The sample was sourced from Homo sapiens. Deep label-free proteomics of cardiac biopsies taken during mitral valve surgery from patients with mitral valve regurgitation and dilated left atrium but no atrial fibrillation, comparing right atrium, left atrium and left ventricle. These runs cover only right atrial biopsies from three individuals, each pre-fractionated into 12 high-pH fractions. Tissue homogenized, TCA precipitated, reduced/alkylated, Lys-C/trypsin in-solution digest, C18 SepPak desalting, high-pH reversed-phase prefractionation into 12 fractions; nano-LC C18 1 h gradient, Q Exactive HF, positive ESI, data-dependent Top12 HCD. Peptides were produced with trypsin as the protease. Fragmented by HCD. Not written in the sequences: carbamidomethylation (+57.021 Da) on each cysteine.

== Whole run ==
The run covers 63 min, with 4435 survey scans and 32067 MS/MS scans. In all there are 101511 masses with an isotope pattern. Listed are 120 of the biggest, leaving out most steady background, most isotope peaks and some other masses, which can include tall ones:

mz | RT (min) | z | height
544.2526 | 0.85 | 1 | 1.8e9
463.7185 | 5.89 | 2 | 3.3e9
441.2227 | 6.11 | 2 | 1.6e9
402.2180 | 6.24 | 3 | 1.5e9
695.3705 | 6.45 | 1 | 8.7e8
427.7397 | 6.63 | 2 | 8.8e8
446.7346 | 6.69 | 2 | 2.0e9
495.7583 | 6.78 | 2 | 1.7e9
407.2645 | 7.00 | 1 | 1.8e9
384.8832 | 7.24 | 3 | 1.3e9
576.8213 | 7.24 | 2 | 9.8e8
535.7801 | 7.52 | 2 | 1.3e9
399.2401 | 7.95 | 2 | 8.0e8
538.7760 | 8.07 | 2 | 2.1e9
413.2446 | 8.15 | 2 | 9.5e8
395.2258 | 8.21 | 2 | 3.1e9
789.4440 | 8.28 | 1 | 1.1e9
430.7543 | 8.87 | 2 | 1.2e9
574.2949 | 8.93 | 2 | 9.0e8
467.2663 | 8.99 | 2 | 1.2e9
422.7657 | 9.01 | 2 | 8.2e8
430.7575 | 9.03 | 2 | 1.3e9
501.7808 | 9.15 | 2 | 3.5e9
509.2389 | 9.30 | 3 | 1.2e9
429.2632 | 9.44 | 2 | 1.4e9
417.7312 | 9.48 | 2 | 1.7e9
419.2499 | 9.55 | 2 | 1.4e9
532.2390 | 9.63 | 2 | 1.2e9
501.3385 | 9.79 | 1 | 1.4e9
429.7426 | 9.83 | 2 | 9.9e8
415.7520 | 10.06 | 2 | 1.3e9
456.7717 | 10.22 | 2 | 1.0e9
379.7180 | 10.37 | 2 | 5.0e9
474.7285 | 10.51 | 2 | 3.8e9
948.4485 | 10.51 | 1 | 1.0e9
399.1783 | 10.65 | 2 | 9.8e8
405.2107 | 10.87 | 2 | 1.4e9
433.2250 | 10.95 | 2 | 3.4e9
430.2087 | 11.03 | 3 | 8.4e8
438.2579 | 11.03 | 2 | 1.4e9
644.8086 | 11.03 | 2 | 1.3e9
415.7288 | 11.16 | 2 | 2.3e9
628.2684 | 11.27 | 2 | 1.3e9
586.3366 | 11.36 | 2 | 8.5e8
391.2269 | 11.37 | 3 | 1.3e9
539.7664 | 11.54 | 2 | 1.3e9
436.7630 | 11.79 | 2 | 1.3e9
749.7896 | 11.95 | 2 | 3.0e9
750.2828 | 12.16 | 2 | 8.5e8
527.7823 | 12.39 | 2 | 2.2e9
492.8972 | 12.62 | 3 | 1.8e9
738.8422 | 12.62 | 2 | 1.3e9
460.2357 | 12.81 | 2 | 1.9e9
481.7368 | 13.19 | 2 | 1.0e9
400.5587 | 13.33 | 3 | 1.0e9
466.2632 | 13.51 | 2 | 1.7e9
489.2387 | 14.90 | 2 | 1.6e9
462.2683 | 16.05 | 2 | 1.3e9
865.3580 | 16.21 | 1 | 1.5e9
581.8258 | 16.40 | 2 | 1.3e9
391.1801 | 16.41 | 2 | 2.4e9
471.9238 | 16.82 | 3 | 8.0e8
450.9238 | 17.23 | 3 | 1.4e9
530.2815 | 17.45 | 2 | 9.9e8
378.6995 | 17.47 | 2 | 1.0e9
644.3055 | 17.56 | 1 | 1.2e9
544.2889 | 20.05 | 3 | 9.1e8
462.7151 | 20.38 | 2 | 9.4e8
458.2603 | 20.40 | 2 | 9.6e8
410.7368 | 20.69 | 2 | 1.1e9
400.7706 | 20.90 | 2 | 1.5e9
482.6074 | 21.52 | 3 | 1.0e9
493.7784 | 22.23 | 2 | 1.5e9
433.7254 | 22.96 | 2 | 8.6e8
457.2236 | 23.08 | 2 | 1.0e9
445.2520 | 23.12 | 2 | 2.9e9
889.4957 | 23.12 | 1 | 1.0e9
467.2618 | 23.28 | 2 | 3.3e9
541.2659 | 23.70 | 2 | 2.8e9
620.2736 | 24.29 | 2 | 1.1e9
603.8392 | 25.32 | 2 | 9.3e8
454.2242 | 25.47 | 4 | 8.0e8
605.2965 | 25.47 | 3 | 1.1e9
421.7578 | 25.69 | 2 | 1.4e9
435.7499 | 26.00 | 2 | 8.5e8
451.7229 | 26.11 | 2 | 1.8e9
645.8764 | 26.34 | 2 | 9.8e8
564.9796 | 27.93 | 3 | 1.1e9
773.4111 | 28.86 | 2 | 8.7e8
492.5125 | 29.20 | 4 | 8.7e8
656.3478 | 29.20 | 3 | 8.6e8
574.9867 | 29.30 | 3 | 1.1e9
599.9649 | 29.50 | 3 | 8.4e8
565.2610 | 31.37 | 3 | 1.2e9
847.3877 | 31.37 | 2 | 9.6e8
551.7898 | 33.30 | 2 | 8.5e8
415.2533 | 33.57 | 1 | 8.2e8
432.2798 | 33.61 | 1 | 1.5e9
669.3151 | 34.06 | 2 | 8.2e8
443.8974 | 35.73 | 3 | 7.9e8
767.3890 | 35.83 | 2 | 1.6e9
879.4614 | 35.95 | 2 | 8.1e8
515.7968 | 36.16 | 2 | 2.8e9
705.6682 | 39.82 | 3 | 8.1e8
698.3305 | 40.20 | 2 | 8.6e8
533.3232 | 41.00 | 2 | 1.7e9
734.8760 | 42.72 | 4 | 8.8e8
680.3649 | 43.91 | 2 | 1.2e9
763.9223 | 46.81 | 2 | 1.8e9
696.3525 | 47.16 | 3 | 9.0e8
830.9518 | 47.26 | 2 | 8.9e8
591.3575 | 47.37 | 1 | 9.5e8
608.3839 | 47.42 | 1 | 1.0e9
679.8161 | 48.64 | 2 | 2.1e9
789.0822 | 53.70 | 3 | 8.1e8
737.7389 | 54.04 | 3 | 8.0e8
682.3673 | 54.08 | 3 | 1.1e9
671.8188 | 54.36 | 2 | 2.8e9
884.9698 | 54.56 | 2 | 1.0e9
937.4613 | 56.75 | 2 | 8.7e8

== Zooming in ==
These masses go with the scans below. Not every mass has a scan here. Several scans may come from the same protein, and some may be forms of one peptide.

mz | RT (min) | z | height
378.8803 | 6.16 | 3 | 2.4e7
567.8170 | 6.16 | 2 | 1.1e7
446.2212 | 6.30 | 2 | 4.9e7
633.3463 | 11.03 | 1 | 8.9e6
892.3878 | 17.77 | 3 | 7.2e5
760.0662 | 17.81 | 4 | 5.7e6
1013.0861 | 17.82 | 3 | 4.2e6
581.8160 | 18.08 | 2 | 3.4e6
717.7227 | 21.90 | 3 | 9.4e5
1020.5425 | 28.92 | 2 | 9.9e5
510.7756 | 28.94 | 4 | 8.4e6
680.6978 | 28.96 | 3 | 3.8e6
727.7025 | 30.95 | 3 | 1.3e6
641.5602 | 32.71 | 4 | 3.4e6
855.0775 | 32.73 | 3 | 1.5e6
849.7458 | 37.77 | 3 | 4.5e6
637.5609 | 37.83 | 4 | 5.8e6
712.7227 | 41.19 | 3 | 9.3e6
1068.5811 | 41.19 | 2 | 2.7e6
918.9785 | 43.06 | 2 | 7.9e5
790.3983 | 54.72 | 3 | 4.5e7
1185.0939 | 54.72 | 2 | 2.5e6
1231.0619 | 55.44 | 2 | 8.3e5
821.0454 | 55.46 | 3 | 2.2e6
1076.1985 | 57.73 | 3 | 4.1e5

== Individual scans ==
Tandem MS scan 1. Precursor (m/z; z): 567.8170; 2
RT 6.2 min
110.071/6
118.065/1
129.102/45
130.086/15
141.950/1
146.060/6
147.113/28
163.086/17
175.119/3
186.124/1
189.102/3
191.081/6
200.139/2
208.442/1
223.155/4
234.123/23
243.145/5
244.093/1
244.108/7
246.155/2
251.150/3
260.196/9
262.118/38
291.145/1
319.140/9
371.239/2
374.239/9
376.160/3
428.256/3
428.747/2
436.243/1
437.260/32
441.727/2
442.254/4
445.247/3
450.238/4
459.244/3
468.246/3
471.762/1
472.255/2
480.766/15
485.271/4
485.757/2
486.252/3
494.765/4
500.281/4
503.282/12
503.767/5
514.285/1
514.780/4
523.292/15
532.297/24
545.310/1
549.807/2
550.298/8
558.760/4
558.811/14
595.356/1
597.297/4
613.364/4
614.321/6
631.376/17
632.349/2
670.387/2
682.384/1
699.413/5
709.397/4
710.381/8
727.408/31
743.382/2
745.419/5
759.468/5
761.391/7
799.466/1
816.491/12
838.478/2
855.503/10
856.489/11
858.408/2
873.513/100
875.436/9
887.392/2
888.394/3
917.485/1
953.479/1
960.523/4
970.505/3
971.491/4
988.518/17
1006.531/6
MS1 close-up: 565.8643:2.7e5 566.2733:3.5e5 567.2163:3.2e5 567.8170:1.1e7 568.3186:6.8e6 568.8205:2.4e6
Peptide matches:
#1 AW[Trp->Kynurenin]GGKKENLK - 90%
Annotated peaks: y8 = 873.513; y1-18 = 129.102; b2 = 262.118; y8(2+) = 437.260; y1 = 147.113; y9(2+) = 532.297; a2 = 234.123; b9 = 988.518; y5 = 631.376; y1-17 = 130.086; y9-18(2+) = 523.292; parent-18(2+) = 558.811; y7 = 816.491; y4 = 503.282; y8-17 = 856.489; y8-18 = 855.503; b3 = 319.140; y2 = 260.196; y3 = 374.239; b8 = 875.436; b2-18 = 244.108; b7 = 761.391; internal GGK = 243.145; y6 = 759.468; y5-18 = 613.364; y4-18 = 485.271; a9 = 960.523; b9(2+) = 494.765; internal KKEN = 500.281; b9-17 = 971.491; y8-18(2+) = 428.256; b4 = 376.160; b9-18 = 970.505; b7-18 = 743.382; b8-17 = 858.408; internal GGKK = 371.239; b6 = 632.349; b9-18(2+) = 485.757; y8-17(2+) = 428.747; internal EN = 244.093; internal GK = 186.124; y7-17 = 799.466; a3 = 291.145

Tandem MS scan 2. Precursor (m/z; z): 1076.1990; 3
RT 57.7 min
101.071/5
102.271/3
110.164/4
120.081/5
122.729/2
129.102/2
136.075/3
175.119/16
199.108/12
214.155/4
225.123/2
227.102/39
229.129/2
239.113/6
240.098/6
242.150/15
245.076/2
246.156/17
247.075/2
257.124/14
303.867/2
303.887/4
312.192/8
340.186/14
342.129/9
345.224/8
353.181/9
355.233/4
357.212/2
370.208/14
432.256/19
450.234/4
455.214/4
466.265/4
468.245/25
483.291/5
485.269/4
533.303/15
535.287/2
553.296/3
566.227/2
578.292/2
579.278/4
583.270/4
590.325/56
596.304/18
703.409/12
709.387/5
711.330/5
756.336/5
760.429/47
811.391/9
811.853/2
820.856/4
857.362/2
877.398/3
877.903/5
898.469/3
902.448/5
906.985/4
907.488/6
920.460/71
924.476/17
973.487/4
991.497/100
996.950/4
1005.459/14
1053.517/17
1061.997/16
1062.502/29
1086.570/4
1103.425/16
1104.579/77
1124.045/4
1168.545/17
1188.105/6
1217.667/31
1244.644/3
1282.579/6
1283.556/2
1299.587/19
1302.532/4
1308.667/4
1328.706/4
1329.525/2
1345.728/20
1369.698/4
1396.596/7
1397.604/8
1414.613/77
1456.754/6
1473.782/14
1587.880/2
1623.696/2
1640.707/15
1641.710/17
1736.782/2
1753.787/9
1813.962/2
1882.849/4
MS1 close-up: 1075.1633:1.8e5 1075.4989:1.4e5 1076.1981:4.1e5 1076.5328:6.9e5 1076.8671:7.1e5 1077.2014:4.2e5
Peptide matches:
#1 LPTPGSSGNIEDMDPELQQLLACGLGTSVAR - 98%
Annotated peaks: y10 = 991.497; y11 = 1104.579; b14 = 1414.613; y9 = 920.460; y6 = 590.325; y8 = 760.429; internal PE = 227.102; y12 = 1217.667; internal PELQ = 468.245; y13 = 1345.728; b13 = 1299.587; y4 = 432.256; internal PELQQ = 596.304; y2 = 246.156; b16 M+1 = 1641.710; b11 = 1053.517; b10 = 924.476; b12 = 1168.545; y1 = 175.119; b16 = 1640.707; internal LQ = 242.150; y5 = 533.303; internal QQ = 257.124; internal LQQ = 370.208; y14 = 1473.782; internal PEL = 340.186; y7 = 703.409; internal PT = 199.108; internal DPE = 342.129; b17 = 1753.787; b9 = 811.391; internal PTPG = 353.181; b3 = 312.192; b14-18 M+1 = 1397.604; y3 = 345.224; b14-18 = 1396.596; y14-17 = 1456.754; y17(2+) M+1 = 907.488; internal PELQQL = 709.387; Q immonium = 101.071; y9-18 = 902.448; internal LQQL = 483.291; y10-18 = 973.487; b5 = 466.265; y11-18 = 1086.570; internal DPEL = 455.214; internal LQ-28 = 214.155; y17(2+) = 906.985; y13-17 = 1328.706; internal QLL = 355.233; b6 = 553.296; y17-17(2+) = 898.469; internal DM = 247.075; y2-17 = 229.129; internal ED = 245.076; b6-18 = 535.287

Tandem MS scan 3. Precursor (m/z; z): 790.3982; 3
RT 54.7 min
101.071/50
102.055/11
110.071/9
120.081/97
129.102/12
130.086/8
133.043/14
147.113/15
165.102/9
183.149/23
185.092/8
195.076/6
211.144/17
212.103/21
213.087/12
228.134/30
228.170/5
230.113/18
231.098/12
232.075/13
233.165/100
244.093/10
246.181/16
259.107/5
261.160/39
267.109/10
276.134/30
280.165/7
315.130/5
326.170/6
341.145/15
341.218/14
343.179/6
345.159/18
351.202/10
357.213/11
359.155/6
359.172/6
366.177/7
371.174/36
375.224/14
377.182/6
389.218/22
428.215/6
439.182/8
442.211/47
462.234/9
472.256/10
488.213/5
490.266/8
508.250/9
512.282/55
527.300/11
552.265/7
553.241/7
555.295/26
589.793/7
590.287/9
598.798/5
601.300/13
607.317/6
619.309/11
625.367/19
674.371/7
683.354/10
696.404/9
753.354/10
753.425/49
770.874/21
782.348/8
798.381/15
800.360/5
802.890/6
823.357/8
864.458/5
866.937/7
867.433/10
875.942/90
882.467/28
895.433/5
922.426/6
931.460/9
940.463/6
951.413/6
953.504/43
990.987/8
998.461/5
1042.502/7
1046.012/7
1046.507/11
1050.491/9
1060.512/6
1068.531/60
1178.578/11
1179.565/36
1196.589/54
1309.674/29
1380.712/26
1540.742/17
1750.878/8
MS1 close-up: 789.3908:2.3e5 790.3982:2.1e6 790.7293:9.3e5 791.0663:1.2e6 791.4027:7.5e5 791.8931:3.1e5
Peptide matches:
#1 LFQTEPLCAIQDAEGAIHEVK - 99%
Annotated peaks: a2 = 233.165; F immonium = 120.081; y16(2+) = 875.942; y10 = 1068.531; y4 = 512.282; y11 = 1196.589; Q immonium = 101.071; y7 = 753.425; internal PLCA = 442.211; y9 = 953.504; b2 = 261.160; internal PLC = 371.174; y11-17 = 1179.565; internal FQ = 276.134; y12 = 1309.674; y8 = 882.467; internal PLCAI = 555.295; y13 = 1380.712; internal PL-28 = 183.149; b3 = 389.218; internal QT-18 = 212.103; y14(2+) = 770.874; y5 = 625.367; internal LCA = 345.159; internal QT = 230.113; internal PL = 211.144; y14 = 1540.742; y2 = 246.181; y1 = 147.113; internal QTE-18 = 341.145; C(cam) immonium = 133.043; y3 = 375.224; internal CA = 232.075; b5-18 = 601.300; internal TE-18 = 213.087; y1-18 = 129.102; internal TE = 231.098; E immonium = 102.055; b5 = 619.309; y19-17(2+) = 1046.507; y3-18 = 357.213; y11-18 = 1178.578; y16-17(2+) = 867.433; internal HE = 267.109; internal PLCAIQ = 683.354; b4-18 = 472.256; internal QD = 244.093; y17-18(2+) = 931.460; H immonium = 110.071; y6 = 696.404; y11-17(2+) = 590.287; y16 = 1750.878; y1-17 = 130.086; y18(2+) = 990.987; b4 = 490.266; y11-18(2+) = 589.793; y19-18(2+) = 1046.012; y16-18(2+) = 866.937; b9-18 = 1042.502; internal HEV = 366.177; internal QTE = 359.155; b9 = 1060.512; y17(2+) = 940.463; internal FQT-18 = 359.172; internal FQT = 377.182; internal AIQD = 428.215; y11(2+) = 598.798; internal QDA = 315.130; y8-18 = 864.458; y2-18 = 228.170

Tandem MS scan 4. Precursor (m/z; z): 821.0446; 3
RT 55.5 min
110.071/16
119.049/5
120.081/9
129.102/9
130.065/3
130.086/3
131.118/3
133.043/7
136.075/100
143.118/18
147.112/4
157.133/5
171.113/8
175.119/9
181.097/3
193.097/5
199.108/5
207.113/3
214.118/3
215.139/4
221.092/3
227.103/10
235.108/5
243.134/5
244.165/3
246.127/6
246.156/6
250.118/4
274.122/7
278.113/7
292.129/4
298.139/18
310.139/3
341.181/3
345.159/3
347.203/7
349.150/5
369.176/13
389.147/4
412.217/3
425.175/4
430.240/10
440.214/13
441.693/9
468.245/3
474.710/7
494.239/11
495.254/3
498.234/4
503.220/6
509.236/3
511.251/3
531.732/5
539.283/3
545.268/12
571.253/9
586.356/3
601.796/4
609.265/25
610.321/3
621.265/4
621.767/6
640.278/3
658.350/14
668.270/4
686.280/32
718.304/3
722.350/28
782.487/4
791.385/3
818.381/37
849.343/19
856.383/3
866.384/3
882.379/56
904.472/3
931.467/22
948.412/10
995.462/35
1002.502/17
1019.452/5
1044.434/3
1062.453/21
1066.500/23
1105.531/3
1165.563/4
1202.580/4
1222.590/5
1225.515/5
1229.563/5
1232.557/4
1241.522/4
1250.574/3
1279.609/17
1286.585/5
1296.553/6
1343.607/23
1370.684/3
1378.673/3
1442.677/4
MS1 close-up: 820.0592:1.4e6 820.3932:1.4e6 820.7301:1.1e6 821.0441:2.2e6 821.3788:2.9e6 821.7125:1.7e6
Peptide matches:
#1 AVPEAAAMDYVGGYALCLDM[Oxidation]TAR - 99%
Annotated peaks: Y immonium = 136.075; y7 = 882.379; y7-64 = 818.381; y8 = 995.462; y6 = 722.350; y5 = 609.265; y9 = 1066.500; y12 = 1343.607; y8-64 = 931.467; a2 = 143.118; internal PEA = 298.139; y12-64 = 1279.609; y9-64 = 1002.502; y6-64 = 658.350; internal PEAAA = 440.214; internal PEAA = 369.176; y5-64 = 545.268; y4 = 494.239; internal PE = 227.103; y4-64 = 430.240; y1 = 175.119; internal PEAAAM = 571.253; y7(2+) = 441.693; b2 = 171.113; C(cam) immonium = 133.043; internal LC = 274.122; internal GGY = 278.113; y3 = 347.203; internal LC-28 = 246.127; y2 = 246.156; internal PE-28 = 199.108; y11-64 = 1222.590; internal GGYA = 349.150; y10 = 1229.563; b10 = 1019.452; internal YA = 235.108; internal GY-28 = 193.097; y11 = 1286.585; internal GYA = 292.129; y8(2+) = 498.234; b13 = 1232.557; y10-64 = 1165.563; internal CLD = 389.147; y13 = 1442.677; b6 = 539.283; internal GY = 221.092; b9 = 856.383; internal YA-28 = 207.113; internal ALC = 345.159; internal AAA = 214.118; y13-64 = 1378.673; b7 = 610.321; b5 = 468.245

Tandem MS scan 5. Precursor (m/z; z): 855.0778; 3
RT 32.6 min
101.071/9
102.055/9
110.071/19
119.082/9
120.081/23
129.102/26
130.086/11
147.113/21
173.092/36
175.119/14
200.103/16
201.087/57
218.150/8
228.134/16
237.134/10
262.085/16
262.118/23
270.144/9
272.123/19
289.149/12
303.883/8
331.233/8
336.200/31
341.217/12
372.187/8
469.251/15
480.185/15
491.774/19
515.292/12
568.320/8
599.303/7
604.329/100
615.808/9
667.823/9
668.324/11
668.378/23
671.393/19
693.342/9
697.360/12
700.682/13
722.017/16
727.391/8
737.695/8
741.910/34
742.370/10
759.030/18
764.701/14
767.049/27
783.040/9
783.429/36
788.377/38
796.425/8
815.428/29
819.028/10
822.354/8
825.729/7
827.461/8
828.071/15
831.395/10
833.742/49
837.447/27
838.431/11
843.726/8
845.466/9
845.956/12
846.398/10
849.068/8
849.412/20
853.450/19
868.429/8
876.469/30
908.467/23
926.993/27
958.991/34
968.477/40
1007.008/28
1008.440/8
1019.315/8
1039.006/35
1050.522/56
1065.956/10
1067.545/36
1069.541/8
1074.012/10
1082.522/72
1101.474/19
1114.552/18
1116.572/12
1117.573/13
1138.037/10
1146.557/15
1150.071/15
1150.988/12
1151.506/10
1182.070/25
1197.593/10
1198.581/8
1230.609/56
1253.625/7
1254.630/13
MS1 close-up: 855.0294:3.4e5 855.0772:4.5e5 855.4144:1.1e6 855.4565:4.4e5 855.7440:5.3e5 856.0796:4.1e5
Peptide matches:
#1 AEAQSCTWM[Oxidation]FKPQPVDRPVGSR - 99%
Annotated peaks: y11(2+) = 604.329; y18(2+) = 1082.522; b2 = 201.087; y18-64(2+) = 1050.522; parent-64(3+) = 833.742; y20(3+) = 788.377; y14-64(2+) = 783.429; a2 = 173.092; y17(2+) = 1039.006; y16(2+) = 958.991; y13(2+) = 741.910; y6(2+) = 336.200; y15-64(2+) = 876.469; y14(2+) = 815.428; y17-64(2+) = 1007.008; y16-64(2+) = 926.993; y20(2+) = 1182.070; y12(2+) = 668.378; y15(2+) = 908.467; F immonium = 120.081; y9(2+) = 491.774; b3 = 272.123; y6 = 671.393; y19-64(2+) = 1114.552; y20-64(2+) = 1150.071; y19(2+) = 1146.557; y1 = 175.119; y19(3+) = 764.701; y5 = 515.292; y21(3+) = 831.395; y18-17(2+) = 1074.012; y19-17(2+) = 1138.037; E immonium = 102.055; Q immonium = 101.071; parent-18(3+) = 849.068

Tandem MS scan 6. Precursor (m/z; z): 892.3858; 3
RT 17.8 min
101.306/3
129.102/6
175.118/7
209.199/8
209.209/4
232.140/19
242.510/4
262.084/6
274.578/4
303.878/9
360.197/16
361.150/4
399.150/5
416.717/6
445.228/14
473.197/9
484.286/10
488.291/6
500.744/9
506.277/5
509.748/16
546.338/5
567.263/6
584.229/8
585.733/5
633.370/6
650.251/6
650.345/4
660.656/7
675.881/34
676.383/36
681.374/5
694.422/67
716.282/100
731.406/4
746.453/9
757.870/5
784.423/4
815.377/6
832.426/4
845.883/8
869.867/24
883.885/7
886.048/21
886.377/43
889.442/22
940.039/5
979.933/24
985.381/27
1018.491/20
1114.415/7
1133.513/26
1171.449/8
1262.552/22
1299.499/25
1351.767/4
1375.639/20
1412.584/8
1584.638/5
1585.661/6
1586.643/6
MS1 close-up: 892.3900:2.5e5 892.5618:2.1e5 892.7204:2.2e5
Peptide matches:
#1 REDEGEPGDEGQLEDEGSQEKQGR isolated at M+1 - 99%
Annotated peaks: b6 = 716.282; parent-17(3+) = 886.377; b9 = 985.381; y10 = 1133.513; b12 = 1299.499; y18(2+) = 979.933; y11 = 1262.552; y8 = 889.442; parent-18(3+) = 886.048; y9 = 1018.491; y12 = 1375.639; y2 = 232.140; y9(2+) = 509.748; y3 = 360.197; y8(2+) = 445.228; y9-18(2+) = 500.744; b13 = 1412.584; b11 = 1171.449; internal PGDEGQ = 584.229; y1 = 175.118; b10 = 1114.415; b12(2+) = 650.251; y4 = 488.291; y7(2+) = 416.717; y10(2+) = 567.263; internal EPGD = 399.150; y7 = 832.426

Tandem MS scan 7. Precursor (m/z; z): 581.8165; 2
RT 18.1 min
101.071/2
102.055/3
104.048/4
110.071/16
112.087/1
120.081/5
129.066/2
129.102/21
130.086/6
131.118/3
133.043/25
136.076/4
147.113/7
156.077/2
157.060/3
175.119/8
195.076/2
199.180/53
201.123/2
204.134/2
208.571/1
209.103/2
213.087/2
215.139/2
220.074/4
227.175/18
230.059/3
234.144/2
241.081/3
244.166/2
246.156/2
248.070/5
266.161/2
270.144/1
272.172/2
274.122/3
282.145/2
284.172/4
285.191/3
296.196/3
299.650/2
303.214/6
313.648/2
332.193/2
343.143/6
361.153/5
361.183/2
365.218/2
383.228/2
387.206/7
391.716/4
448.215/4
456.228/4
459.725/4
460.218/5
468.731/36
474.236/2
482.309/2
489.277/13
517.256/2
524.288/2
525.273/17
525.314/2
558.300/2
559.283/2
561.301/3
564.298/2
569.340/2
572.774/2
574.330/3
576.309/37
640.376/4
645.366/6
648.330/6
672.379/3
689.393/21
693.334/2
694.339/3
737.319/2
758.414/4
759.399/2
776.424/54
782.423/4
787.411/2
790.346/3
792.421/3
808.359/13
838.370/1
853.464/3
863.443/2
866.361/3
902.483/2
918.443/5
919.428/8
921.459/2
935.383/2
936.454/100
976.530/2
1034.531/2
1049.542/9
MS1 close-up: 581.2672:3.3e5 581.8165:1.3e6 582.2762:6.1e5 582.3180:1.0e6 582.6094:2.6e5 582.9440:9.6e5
Peptide matches:
#1 LLCSLSGERK - 99%
Annotated peaks: y8 = 936.454; y7 = 776.424; a2 = 199.180; y5 = 576.309; y8(2+) = 468.731; C(cam) immonium = 133.043; y6 = 689.393; y1-18 = 129.102; b2 = 227.175; y9(2+) = 525.273; y4 = 489.277; y9 = 1049.542; y8-17 = 919.428; y1 = 147.113; b3 = 387.206; internal LCS-18 = 343.143; y2 = 303.214; y1-17 = 130.086; internal CS = 248.070; y8-17(2+) = 460.218; y8-18 = 918.443; internal LCS = 361.153; y8-18(2+) = 459.725; b4-18 = 456.228; y7-18 = 758.414; internal CS-28 = 220.074; E immonium = 102.055; internal LC = 274.122; internal CS-18 = 230.059; y5-17 = 559.283; b4 = 474.236; y7-17 = 759.399; internal SL = 201.123; y5-18 = 558.300; R-17 immonium = 112.087

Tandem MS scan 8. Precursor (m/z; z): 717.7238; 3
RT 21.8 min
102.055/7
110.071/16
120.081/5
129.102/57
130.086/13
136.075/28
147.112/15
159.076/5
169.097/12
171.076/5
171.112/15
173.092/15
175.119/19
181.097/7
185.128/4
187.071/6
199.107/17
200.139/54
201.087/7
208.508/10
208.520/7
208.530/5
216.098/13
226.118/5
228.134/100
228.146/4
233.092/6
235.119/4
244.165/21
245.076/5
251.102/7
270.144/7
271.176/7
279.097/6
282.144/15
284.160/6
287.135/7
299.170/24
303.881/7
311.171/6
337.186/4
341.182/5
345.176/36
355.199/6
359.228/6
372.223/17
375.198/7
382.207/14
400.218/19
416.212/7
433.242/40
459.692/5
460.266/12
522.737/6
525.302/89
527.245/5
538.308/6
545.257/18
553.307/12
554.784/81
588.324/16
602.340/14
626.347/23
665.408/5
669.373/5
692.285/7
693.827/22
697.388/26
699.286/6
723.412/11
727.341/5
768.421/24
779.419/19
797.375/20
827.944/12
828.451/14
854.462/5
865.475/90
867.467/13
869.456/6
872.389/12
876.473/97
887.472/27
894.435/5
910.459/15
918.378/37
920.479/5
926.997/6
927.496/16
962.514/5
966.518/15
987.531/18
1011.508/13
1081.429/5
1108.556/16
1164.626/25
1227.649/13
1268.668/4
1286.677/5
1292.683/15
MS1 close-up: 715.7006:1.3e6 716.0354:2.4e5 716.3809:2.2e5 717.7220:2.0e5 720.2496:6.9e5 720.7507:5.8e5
Peptide matches:
#1 GGLATPPHKGAPTTPAATPPSPK - 99%
Annotated peaks: b3 = 228.134; y18(2+) = 876.473; y9 = 865.475; y5 = 525.302; y1-18 = 129.102; a3 = 200.139; y9(2+) = 433.242; y7 = 697.388; y12 = 1164.626; y8 = 768.421; b4 = 299.170; y6 = 626.347; y2 = 244.165; b5 = 400.218; y16(2+) = 779.419; b11 = 987.531; a5 = 372.223; internal TP = 199.107; internal PPHKGA = 588.324; H immonium = 110.071; internal PPS = 282.144; y1 = 147.112; internal AT = 173.092; y14 = 1292.683; internal GL = 171.112; y10 = 966.518; y17(2+) M+1 = 828.451; b5-18 = 382.207; y18-18(2+) = 867.467; y1-17 = 130.086; internal PPHK = 460.266; internal AP = 169.097; y17(2+) = 827.944; internal ATP = 270.144; internal TP-18 = 181.097; a4 = 271.176; y19(2+) = 926.997; b14 = 1286.677; y20(2+) = 962.514; internal GAP = 226.118; internal TPAA = 341.182; internal PH = 235.119; b14-18 = 1268.668; internal LA = 185.128

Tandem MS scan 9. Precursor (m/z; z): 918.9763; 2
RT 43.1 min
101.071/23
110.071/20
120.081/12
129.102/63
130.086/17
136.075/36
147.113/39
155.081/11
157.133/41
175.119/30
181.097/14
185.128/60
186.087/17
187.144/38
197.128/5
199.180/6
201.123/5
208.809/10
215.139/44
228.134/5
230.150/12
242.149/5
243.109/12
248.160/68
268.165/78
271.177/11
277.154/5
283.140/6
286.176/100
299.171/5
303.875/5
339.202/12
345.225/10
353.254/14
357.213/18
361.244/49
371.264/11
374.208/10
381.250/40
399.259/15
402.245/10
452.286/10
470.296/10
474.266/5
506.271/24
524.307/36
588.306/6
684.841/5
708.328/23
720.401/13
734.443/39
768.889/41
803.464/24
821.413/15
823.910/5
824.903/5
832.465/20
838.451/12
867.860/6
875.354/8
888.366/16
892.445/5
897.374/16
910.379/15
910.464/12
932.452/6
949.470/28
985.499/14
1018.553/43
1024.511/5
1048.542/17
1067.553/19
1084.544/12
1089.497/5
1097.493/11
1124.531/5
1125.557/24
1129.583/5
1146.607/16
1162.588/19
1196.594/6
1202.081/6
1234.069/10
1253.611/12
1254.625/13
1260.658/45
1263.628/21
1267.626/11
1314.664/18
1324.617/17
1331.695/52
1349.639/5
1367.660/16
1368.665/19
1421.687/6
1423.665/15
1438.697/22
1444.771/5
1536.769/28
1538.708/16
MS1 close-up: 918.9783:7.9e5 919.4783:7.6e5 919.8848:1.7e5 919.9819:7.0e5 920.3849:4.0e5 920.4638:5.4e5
Peptide matches:
#1 AITIANQTNCP[Oxidation]LYITK - 50%
Annotated peaks: b3 = 286.176; b3-18 = 268.165; y2 = 248.160; y1-18 = 129.102; b2 = 185.128; y3 = 361.244; a2 = 157.133; b4-18 = 381.250; y1 = 147.113; Y immonium = 136.075; y4 = 524.307; y9 = 1125.557; Q immonium = 101.071; y12 = 1438.697; y11 M+1 = 1368.665; y1-17 = 130.086; y11 = 1367.660; b4 = 399.259; y10 = 1253.611; y7 = 910.464; y2-18 = 230.150; a4 = 371.264; b5-18 = 452.286; b5 = 470.296; y11-18 = 1349.639; internal IAN = 299.171; y8 = 1024.511

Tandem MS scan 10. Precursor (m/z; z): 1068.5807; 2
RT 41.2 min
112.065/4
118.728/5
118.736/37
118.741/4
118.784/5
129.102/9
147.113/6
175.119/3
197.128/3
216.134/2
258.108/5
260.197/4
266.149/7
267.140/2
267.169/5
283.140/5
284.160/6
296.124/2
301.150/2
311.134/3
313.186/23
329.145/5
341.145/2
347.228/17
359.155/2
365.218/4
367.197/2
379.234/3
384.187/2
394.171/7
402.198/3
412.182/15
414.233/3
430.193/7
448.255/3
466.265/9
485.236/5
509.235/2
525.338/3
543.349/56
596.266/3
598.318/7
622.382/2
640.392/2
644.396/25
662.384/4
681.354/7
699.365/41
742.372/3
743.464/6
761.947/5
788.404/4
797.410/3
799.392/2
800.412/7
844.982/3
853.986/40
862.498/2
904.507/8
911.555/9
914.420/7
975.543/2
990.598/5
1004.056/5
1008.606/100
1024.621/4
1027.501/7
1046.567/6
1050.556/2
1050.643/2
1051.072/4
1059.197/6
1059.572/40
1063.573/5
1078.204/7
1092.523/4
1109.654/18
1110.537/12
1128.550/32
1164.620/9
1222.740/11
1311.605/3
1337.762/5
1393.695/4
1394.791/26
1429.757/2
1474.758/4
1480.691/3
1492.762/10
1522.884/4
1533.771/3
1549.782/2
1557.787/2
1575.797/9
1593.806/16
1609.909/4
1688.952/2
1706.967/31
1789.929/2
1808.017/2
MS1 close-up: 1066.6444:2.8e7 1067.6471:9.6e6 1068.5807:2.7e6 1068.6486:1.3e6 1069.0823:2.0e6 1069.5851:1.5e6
Peptide matches:
#1 EGAATPSKGDLTPPAVTPVSLK - 99%
Annotated peaks: y10 = 1008.606; y5 = 543.349; parent-18(2+) = 1059.572; y17(2+) = 853.986; b12 = 1128.550; y17 = 1706.967; y14 = 1394.791; y6 = 644.396; internal PSK = 313.186; y11 = 1109.654; y3 = 347.228; b17 = 1593.806; b5-18 = 412.182; b12-18 = 1110.537; y12 = 1222.740; b16 = 1492.762; y9 = 911.555; b17-18 = 1575.797; y1-18 = 129.102; internal PPAVT = 466.265; y18(2+) = 904.507; b11 = 1027.501; b10 = 914.420; internal PSKGDL = 598.318; internal PPA = 266.149; b5 = 430.193; y7 = 743.464; y1 = 147.113; internal PVS = 284.160; y15(2+) = 761.947; y13 = 1337.762; b3 = 258.108; y10-18 = 990.598; y21(2+) = 1004.056; b4 = 329.145; internal PSKGD = 485.236; internal PPAV = 365.218; y16 = 1609.909; y2 = 260.197; b15 = 1393.695; y15 = 1522.884; b16-18 = 1474.758; b17-18(2+) = 788.404; y17-18(2+) = 844.982; internal PV = 197.128; b4-18 = 311.134; a5 = 402.198; b8 = 742.372; b17(2+) = 797.410; internal TPSK = 414.233; y5-18 = 525.338; b7-18 = 596.266; a4 = 301.150; y17-18 = 1688.952; internal SK = 216.134; b9 = 799.392; b19 = 1789.929; y20(2+) = 975.543; internal TPPA = 367.197; y18 = 1808.017; b6-18 = 509.235

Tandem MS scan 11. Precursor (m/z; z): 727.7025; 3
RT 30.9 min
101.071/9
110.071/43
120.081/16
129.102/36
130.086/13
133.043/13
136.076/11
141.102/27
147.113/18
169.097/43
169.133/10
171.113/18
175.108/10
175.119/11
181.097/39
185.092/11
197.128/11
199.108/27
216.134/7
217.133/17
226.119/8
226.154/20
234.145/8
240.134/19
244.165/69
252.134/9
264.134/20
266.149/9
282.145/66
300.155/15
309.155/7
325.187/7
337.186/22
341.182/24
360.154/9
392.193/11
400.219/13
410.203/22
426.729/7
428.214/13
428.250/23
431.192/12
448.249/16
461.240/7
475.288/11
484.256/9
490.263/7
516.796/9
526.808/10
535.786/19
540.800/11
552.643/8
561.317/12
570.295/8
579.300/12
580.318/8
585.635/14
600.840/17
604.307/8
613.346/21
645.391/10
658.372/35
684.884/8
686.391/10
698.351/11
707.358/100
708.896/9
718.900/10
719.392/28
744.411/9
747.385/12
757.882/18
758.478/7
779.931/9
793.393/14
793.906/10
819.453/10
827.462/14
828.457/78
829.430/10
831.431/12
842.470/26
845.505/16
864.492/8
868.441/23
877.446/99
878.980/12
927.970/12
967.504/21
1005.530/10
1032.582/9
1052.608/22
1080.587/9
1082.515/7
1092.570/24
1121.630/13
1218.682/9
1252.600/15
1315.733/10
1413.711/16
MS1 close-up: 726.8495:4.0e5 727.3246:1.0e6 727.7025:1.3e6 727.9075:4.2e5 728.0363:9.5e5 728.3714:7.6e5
Peptide matches:
#1 GAPTTPAATPPS[Phospho]PKGGLATPSPK - 99%
Annotated peaks: y14(2+) = 707.358; y2 = 244.165; internal PSP = 282.145; y1-18 = 129.102; y14-98(2+) = 658.372; internal TPAA = 341.182; y4 = 428.250; y11 = 1052.608; b5-18 = 410.203; internal PSP-18 = 264.134; y2-18 = 226.154; internal PAA = 240.134; y1 = 147.113; y15(2+) = 757.882; y14 = 1413.711; internal PTT = 300.155; y9 = 827.462; a5 = 400.219; y12-98 = 1121.630; b5 = 428.214; y1-17 = 130.086; y12-98(2+) = 561.317; y19-98(2+) = 878.980; y19(2+) = 927.970; y14-18(2+) = 698.351; y14-98 = 1315.733; y11(2+) = 526.808; y17-98(2+) = 779.931; a2 = 101.071; y15-98(2+) = 708.896; y13-98 = 1218.682; y16-98(2+) = 744.411; b3 = 226.119; b4-18 = 309.155

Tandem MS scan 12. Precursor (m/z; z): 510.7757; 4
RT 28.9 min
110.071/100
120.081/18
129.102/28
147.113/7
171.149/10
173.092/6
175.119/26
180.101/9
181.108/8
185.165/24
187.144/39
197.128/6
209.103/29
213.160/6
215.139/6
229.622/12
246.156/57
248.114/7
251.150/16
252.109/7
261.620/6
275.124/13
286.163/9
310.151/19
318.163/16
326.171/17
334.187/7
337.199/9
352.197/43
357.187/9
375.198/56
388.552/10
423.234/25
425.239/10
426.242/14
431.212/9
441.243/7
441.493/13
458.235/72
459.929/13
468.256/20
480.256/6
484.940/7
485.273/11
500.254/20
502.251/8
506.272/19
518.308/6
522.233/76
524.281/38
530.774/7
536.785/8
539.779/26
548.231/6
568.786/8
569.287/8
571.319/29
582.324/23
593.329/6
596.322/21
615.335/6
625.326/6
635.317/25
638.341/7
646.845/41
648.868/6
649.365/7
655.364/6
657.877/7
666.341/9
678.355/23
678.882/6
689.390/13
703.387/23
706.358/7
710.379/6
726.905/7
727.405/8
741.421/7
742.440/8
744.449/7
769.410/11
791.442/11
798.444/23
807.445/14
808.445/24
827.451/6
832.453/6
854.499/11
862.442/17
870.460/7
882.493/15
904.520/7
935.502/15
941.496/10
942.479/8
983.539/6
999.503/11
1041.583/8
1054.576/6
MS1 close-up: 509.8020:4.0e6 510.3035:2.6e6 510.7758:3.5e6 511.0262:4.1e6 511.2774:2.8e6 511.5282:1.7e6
Peptide matches:
#1 TLHATPGILHHGGILM[Oxidation]EAR - 99%
Annotated peaks: H immonium = 110.071; y4 = 522.233; y4-64 = 458.235; y2 = 246.156; y3 = 375.198; b3 = 352.197; b13(2+) = 646.845; a2 = 187.144; b5 = 524.281; internal HA = 209.103; y5-64 = 571.319; y1 = 175.119; b4 = 423.234; y5 = 635.317; b14(2+) = 703.387; y8-64 = 798.444; b7 = 678.355; y9-64(2+) = 468.256; y9(2+) = 500.254; y14(3+) = 506.272; internal HAT = 310.151; y8 = 862.442; y5(2+) = 318.163; internal LH = 251.150; y9-64 = 935.502; internal HH = 275.124; y4-64(2+) = 229.622; y9 = 999.503; b8 = 791.442; y5-64(2+) = 286.163; y3-18 = 357.187; y10-64(2+) = 536.785; y10(2+) M+1 = 569.287; b10 = 1041.583; y10(2+) = 568.786; internal HA-28 = 181.108; internal HGG = 252.109; y7-64 = 741.421; b3-18 = 334.187; b9 = 904.520; y13(2+) = 710.379; y11(2+) = 625.326; internal PGILHH = 655.364; b2 = 215.139; internal PGILH = 518.308; b2-18 = 197.128; y4(2+) = 261.620; y11-64(2+) = 593.329; internal AT = 173.092

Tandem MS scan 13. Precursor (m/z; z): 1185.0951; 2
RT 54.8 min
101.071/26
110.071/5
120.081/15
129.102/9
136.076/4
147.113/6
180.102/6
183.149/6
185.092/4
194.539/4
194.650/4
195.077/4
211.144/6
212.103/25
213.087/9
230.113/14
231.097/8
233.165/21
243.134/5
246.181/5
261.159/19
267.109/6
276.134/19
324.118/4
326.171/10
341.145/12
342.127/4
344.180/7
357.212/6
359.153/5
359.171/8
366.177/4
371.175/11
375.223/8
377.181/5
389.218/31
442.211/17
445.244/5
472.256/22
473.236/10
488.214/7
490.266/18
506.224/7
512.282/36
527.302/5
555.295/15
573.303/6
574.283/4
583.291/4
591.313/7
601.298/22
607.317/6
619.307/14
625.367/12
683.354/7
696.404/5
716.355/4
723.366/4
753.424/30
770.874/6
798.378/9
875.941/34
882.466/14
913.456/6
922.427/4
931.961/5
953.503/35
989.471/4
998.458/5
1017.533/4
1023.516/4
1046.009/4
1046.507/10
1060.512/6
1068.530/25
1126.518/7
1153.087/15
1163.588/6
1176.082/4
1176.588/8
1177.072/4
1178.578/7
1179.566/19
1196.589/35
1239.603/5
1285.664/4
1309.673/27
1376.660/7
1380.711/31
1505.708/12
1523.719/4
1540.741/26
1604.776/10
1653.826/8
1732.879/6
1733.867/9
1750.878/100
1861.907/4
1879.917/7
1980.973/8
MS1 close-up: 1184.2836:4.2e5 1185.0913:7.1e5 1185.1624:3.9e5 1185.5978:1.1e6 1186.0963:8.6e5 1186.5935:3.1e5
Same neutral mass as scan 3, in a different charge state and at about the same time. Recurring here: that scan's y10, y11, y12, y13, y14, y14(2+), y16 and y16(2+).
Peptide matches:
#1 LFQTEPLCAIQDAEGAIHEVK - 99%
Annotated peaks: y16 = 1750.878; y4 = 512.282; y9 = 953.503; y11 = 1196.589; y16(2+) = 875.941; y13 = 1380.711; b3 = 389.218; y7 = 753.424; y12 = 1309.673; Q immonium = 101.071; y14 = 1540.741; y10 = 1068.530; internal QT-18 = 212.103; b4-18 = 472.256; b5-18 = 601.298; a2 = 233.165; internal FQ = 276.134; b2 = 261.159; y11-17 = 1179.566; b4 = 490.266; internal PLCA = 442.211; F immonium = 120.081; internal PLCAI = 555.295; internal QT = 230.113; b5 = 619.307; y8 = 882.466; y5 = 625.367; internal QTE-18 = 341.145; internal PLC = 371.175; b4-17 = 473.236; y19-17(2+) = 1046.507; internal TE-18 = 213.087; y16-18 M+1 = 1733.867; y1-18 = 129.102; y18 = 1980.973; y3 = 375.223; internal FQT-18 = 359.171; parent-17(2+) = 1176.588; y15 = 1653.826; internal TE = 231.097; y17 = 1879.917; y11-18 = 1178.578; a5 = 591.313; internal FQTE = 506.224; internal PLCAIQ = 683.354; y3-18 = 357.212; y1 = 147.113; y16-18 = 1732.879; b9 = 1060.512; internal HE = 267.109; internal PL-28 = 183.149; internal PL = 211.144; y14(2+) = 770.874; H immonium = 110.071; y2 = 246.181; y6 = 696.404; internal FQT = 377.181; internal QTE = 359.153; y19-18(2+) = 1046.009; parent-18(2+) = 1176.082; b8 = 989.471; y17-18 = 1861.907; b6 = 716.355; internal HEV = 366.177; y14-17 = 1523.719

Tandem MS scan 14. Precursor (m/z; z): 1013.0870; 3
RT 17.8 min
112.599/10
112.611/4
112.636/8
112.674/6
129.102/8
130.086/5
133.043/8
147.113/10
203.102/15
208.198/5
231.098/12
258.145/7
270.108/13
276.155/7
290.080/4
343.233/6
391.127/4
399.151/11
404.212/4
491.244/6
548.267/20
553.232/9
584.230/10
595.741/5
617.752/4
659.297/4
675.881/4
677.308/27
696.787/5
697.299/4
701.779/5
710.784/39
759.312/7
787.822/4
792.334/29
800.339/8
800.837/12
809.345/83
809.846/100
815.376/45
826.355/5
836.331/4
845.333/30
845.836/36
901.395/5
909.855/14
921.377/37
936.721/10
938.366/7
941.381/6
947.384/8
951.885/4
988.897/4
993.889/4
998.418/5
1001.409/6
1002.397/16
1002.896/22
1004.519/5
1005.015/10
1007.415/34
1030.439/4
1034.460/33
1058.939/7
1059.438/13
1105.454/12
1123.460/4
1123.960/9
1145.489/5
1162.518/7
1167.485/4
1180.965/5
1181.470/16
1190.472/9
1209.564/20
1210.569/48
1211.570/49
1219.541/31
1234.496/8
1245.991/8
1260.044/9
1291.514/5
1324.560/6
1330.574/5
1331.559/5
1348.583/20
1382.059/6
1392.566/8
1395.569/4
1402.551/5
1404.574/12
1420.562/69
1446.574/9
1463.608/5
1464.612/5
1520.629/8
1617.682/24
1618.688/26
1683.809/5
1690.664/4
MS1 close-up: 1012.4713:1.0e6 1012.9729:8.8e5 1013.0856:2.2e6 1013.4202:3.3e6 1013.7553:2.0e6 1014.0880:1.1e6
Peptide matches:
#1 TECEGKREDEGEPGDEGQLEDEGSQEK - 99%
Annotated peaks: y15(2+) M+1 = 809.846; y15(2+) = 809.345; b12 = 1420.562; b12(2+) = 710.784; y8 = 921.377; b15(2+) M+1 = 845.836; parent-17(3+) = 1007.415; y9 = 1034.460; y11 = 1219.541; b15(2+) = 845.333; y7 = 792.334; y6 = 677.308; y15 M+1 = 1618.688; y15 = 1617.682; b18(2+) M+1 = 1002.896; y5 = 548.267; y12 = 1348.583; b18(2+) = 1002.397; a2 = 203.102; b16(2+) = 909.855; internal PGD = 270.108; b19(2+) M+1 = 1059.438; b9 = 1105.454; b2 = 231.098; y15-17(2+) = 800.837; internal EPGD = 399.151; internal PGDEGQ = 584.230; y1 = 147.113; b9(2+) = 553.232; y13-17 = 1446.574; b20(2+) M+1 = 1123.960; y1-18 = 129.102; a12 = 1392.566; b10 = 1234.496; C(cam) immonium = 133.043; y15-18(2+) = 800.339; y14 = 1520.629; y10 = 1162.518; b19(2+) = 1058.939; y2 = 276.155; b13(2+) = 759.312; b17(2+) = 938.366; y2-18 = 258.145; y4 = 491.244; b12-18 = 1402.551; y12-17 = 1331.559; b21(2+) = 1180.965; y13 M+1 = 1464.612; y10-17 = 1145.489; y12-18 = 1330.574; b12-18(2+) = 701.779; b11 = 1291.514; y13 = 1463.608; y1-17 = 130.086; y6-18 = 659.297; b20(2+) = 1123.460; b18-17(2+) = 993.889; y3 = 404.212; internal EC = 290.080; b14(2+) = 787.822; b15-18(2+) = 836.331; b3 = 391.127; y25-17(2+) = 1395.569; b10(2+) = 617.752

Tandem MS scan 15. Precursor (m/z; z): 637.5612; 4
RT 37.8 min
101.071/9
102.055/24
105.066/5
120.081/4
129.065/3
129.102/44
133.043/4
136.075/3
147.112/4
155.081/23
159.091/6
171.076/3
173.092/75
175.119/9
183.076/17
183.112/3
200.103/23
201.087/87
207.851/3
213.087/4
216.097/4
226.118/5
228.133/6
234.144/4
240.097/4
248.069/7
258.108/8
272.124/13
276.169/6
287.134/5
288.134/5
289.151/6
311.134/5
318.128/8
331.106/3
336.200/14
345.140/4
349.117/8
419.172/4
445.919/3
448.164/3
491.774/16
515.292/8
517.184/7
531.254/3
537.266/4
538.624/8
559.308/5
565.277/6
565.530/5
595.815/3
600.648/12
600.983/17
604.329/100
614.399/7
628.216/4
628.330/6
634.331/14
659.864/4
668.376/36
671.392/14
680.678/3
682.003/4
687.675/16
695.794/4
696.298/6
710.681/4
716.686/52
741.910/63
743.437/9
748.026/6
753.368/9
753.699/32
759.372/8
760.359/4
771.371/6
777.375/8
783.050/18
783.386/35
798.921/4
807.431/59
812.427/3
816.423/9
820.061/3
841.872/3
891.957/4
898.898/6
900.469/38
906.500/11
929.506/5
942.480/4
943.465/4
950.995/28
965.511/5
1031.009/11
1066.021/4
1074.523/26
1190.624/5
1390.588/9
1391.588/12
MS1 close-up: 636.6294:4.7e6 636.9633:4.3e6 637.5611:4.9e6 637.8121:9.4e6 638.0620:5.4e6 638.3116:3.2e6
Compared with scan 5, the neutral mass is about 16.00 Da lighter. Shared peaks include scan 5's y1, y5, y6, y6(2+), y9(2+), y11(2+), y12(2+) and y13(2+). Moved by the same mass, divided by the ion's charge: scan 5's y14(2+) to 807.431, y15(2+) to 900.469, y16(2+) to 950.995, y17(2+) to 1031.009, y18(2+) to 1074.523.
Peptide matches:
#1 AEAQSCTWMFKPQPVDRPVGSR - 99%
Annotated peaks: y11(2+) = 604.329; b2 = 201.087; a2 = 173.092; y13(2+) = 741.910; y14(2+) = 807.431; y18(3+) = 716.686; y15(2+) = 900.469; y12(2+) = 668.376; y20(3+) M+1 = 783.386; y16(2+) = 950.995; y18(2+) = 1074.523; E immonium = 102.055; internal AQ = 200.103; y20(3+) = 783.050; y15(3+) M+1 = 600.983; b2-18 = 183.076; y17(3+) = 687.675; y9(2+) = 491.774; y6(2+) = 336.200; y16(3+) = 634.331; y6 = 671.392; b3 = 272.124; y15(3+) = 600.648; y17(2+) = 1031.009; y1 = 175.119; Q immonium = 101.071; y19(3+) = 759.372; internal WM = 318.128; y14(3+) = 538.624; y5 = 515.292; internal SCT = 349.117; internal SC = 248.069; internal FK = 276.169; W immonium = 159.091; internal TW = 288.134; internal AQS = 287.134; y11-17 = 1190.624; y9-17 = 965.511; internal PQ = 226.118; C(cam) immonium = 133.043; internal QS = 216.097; y14-17(2+) = 798.921; F immonium = 120.081; y18-17(2+) = 1066.021; y15-17(2+) = 891.957; internal TWM = 419.172; y16-17(2+) = 942.480; internal PQPVD = 537.266; y12-17(2+) = 659.864; y11-17(2+) = 595.815; internal SCT-18 = 331.106; y12(3+) = 445.919; internal CTW = 448.164

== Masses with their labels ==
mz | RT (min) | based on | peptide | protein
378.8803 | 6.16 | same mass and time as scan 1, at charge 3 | AW[Trp->Kynurenin]GGKKENLK | ALDOA
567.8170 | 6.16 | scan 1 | AW[Trp->Kynurenin]GGKKENLK | ALDOA
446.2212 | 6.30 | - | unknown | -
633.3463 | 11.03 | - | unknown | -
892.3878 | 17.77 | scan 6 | REDEGEPGDEGQLEDEGSQEKQGR isolated at M+1 | TCEAL3
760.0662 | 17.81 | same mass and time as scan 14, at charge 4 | TECEGKREDEGEPGDEGQLEDEGSQEK | TCEAL3
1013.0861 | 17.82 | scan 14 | TECEGKREDEGEPGDEGQLEDEGSQEK | TCEAL3
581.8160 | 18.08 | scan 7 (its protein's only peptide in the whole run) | LLCSLSGERK | C19orf12 (rests on one peptide)
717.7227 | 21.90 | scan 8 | GGLATPPHKGAPTTPAATPPSPK | NACA
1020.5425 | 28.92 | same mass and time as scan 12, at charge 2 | TLHATPGILHHGGILM[Oxidation]EAR | XIRP1
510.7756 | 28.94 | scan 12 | TLHATPGILHHGGILM[Oxidation]EAR | XIRP1
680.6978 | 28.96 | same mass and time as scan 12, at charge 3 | TLHATPGILHHGGILM[Oxidation]EAR | XIRP1
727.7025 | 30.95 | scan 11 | GAPTTPAATPPS[Phospho]PKGGLATPSPK | NACA
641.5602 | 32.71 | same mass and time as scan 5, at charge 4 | AEAQSCTWM[Oxidation]FKPQPVDRPVGSR | XIRP1
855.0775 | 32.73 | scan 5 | AEAQSCTWM[Oxidation]FKPQPVDRPVGSR | XIRP1
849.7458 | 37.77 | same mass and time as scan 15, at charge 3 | AEAQSCTWMFKPQPVDRPVGSR | XIRP1
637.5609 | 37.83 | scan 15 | AEAQSCTWMFKPQPVDRPVGSR | XIRP1
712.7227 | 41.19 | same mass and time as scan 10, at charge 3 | EGAATPSKGDLTPPAVTPVSLK | NACA
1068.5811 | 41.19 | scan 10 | EGAATPSKGDLTPPAVTPVSLK | NACA
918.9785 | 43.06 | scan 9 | AITIANQTNCP[Oxidation]LYITK (uncertain) | DPYSL2, if the peptide is right
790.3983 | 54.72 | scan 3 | LFQTEPLCAIQDAEGAIHEVK | XIRP1
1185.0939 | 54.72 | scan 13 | LFQTEPLCAIQDAEGAIHEVK | XIRP1
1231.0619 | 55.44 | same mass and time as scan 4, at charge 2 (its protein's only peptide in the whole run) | AVPEAAAMDYVGGYALCLDM[Oxidation]TAR | FAHD1 (rests on one peptide)
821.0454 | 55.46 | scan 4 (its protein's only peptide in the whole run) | AVPEAAAMDYVGGYALCLDM[Oxidation]TAR | FAHD1 (rests on one peptide)
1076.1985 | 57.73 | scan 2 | LPTPGSSGNIEDMDPELQQLLACGLGTSVAR | XIRP1

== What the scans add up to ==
- Scans 2, 3, 5, 12, 13 and 15: 4 peptides of Xin actin-binding repeat-containing protein 1 (XIRP1, Q702N8). These scans cover residues 234-254, 621-642, 777-795 and 862-892 of its 1843 residues.
- Scans 6 and 14: 2 peptides of Transcription elongation factor A protein-like 3 (TCEAL3, Q969E4). These scans cover residues 42-71 of its 200 residues.
- Scans 8, 10 and 11: 3 peptides of Nascent polypeptide-associated complex subunit alpha, muscle-specific form (NACA, E9PAV3). These scans cover residues 1115-1137, 1170-1192 and 1423-1444 of its 2078 residues.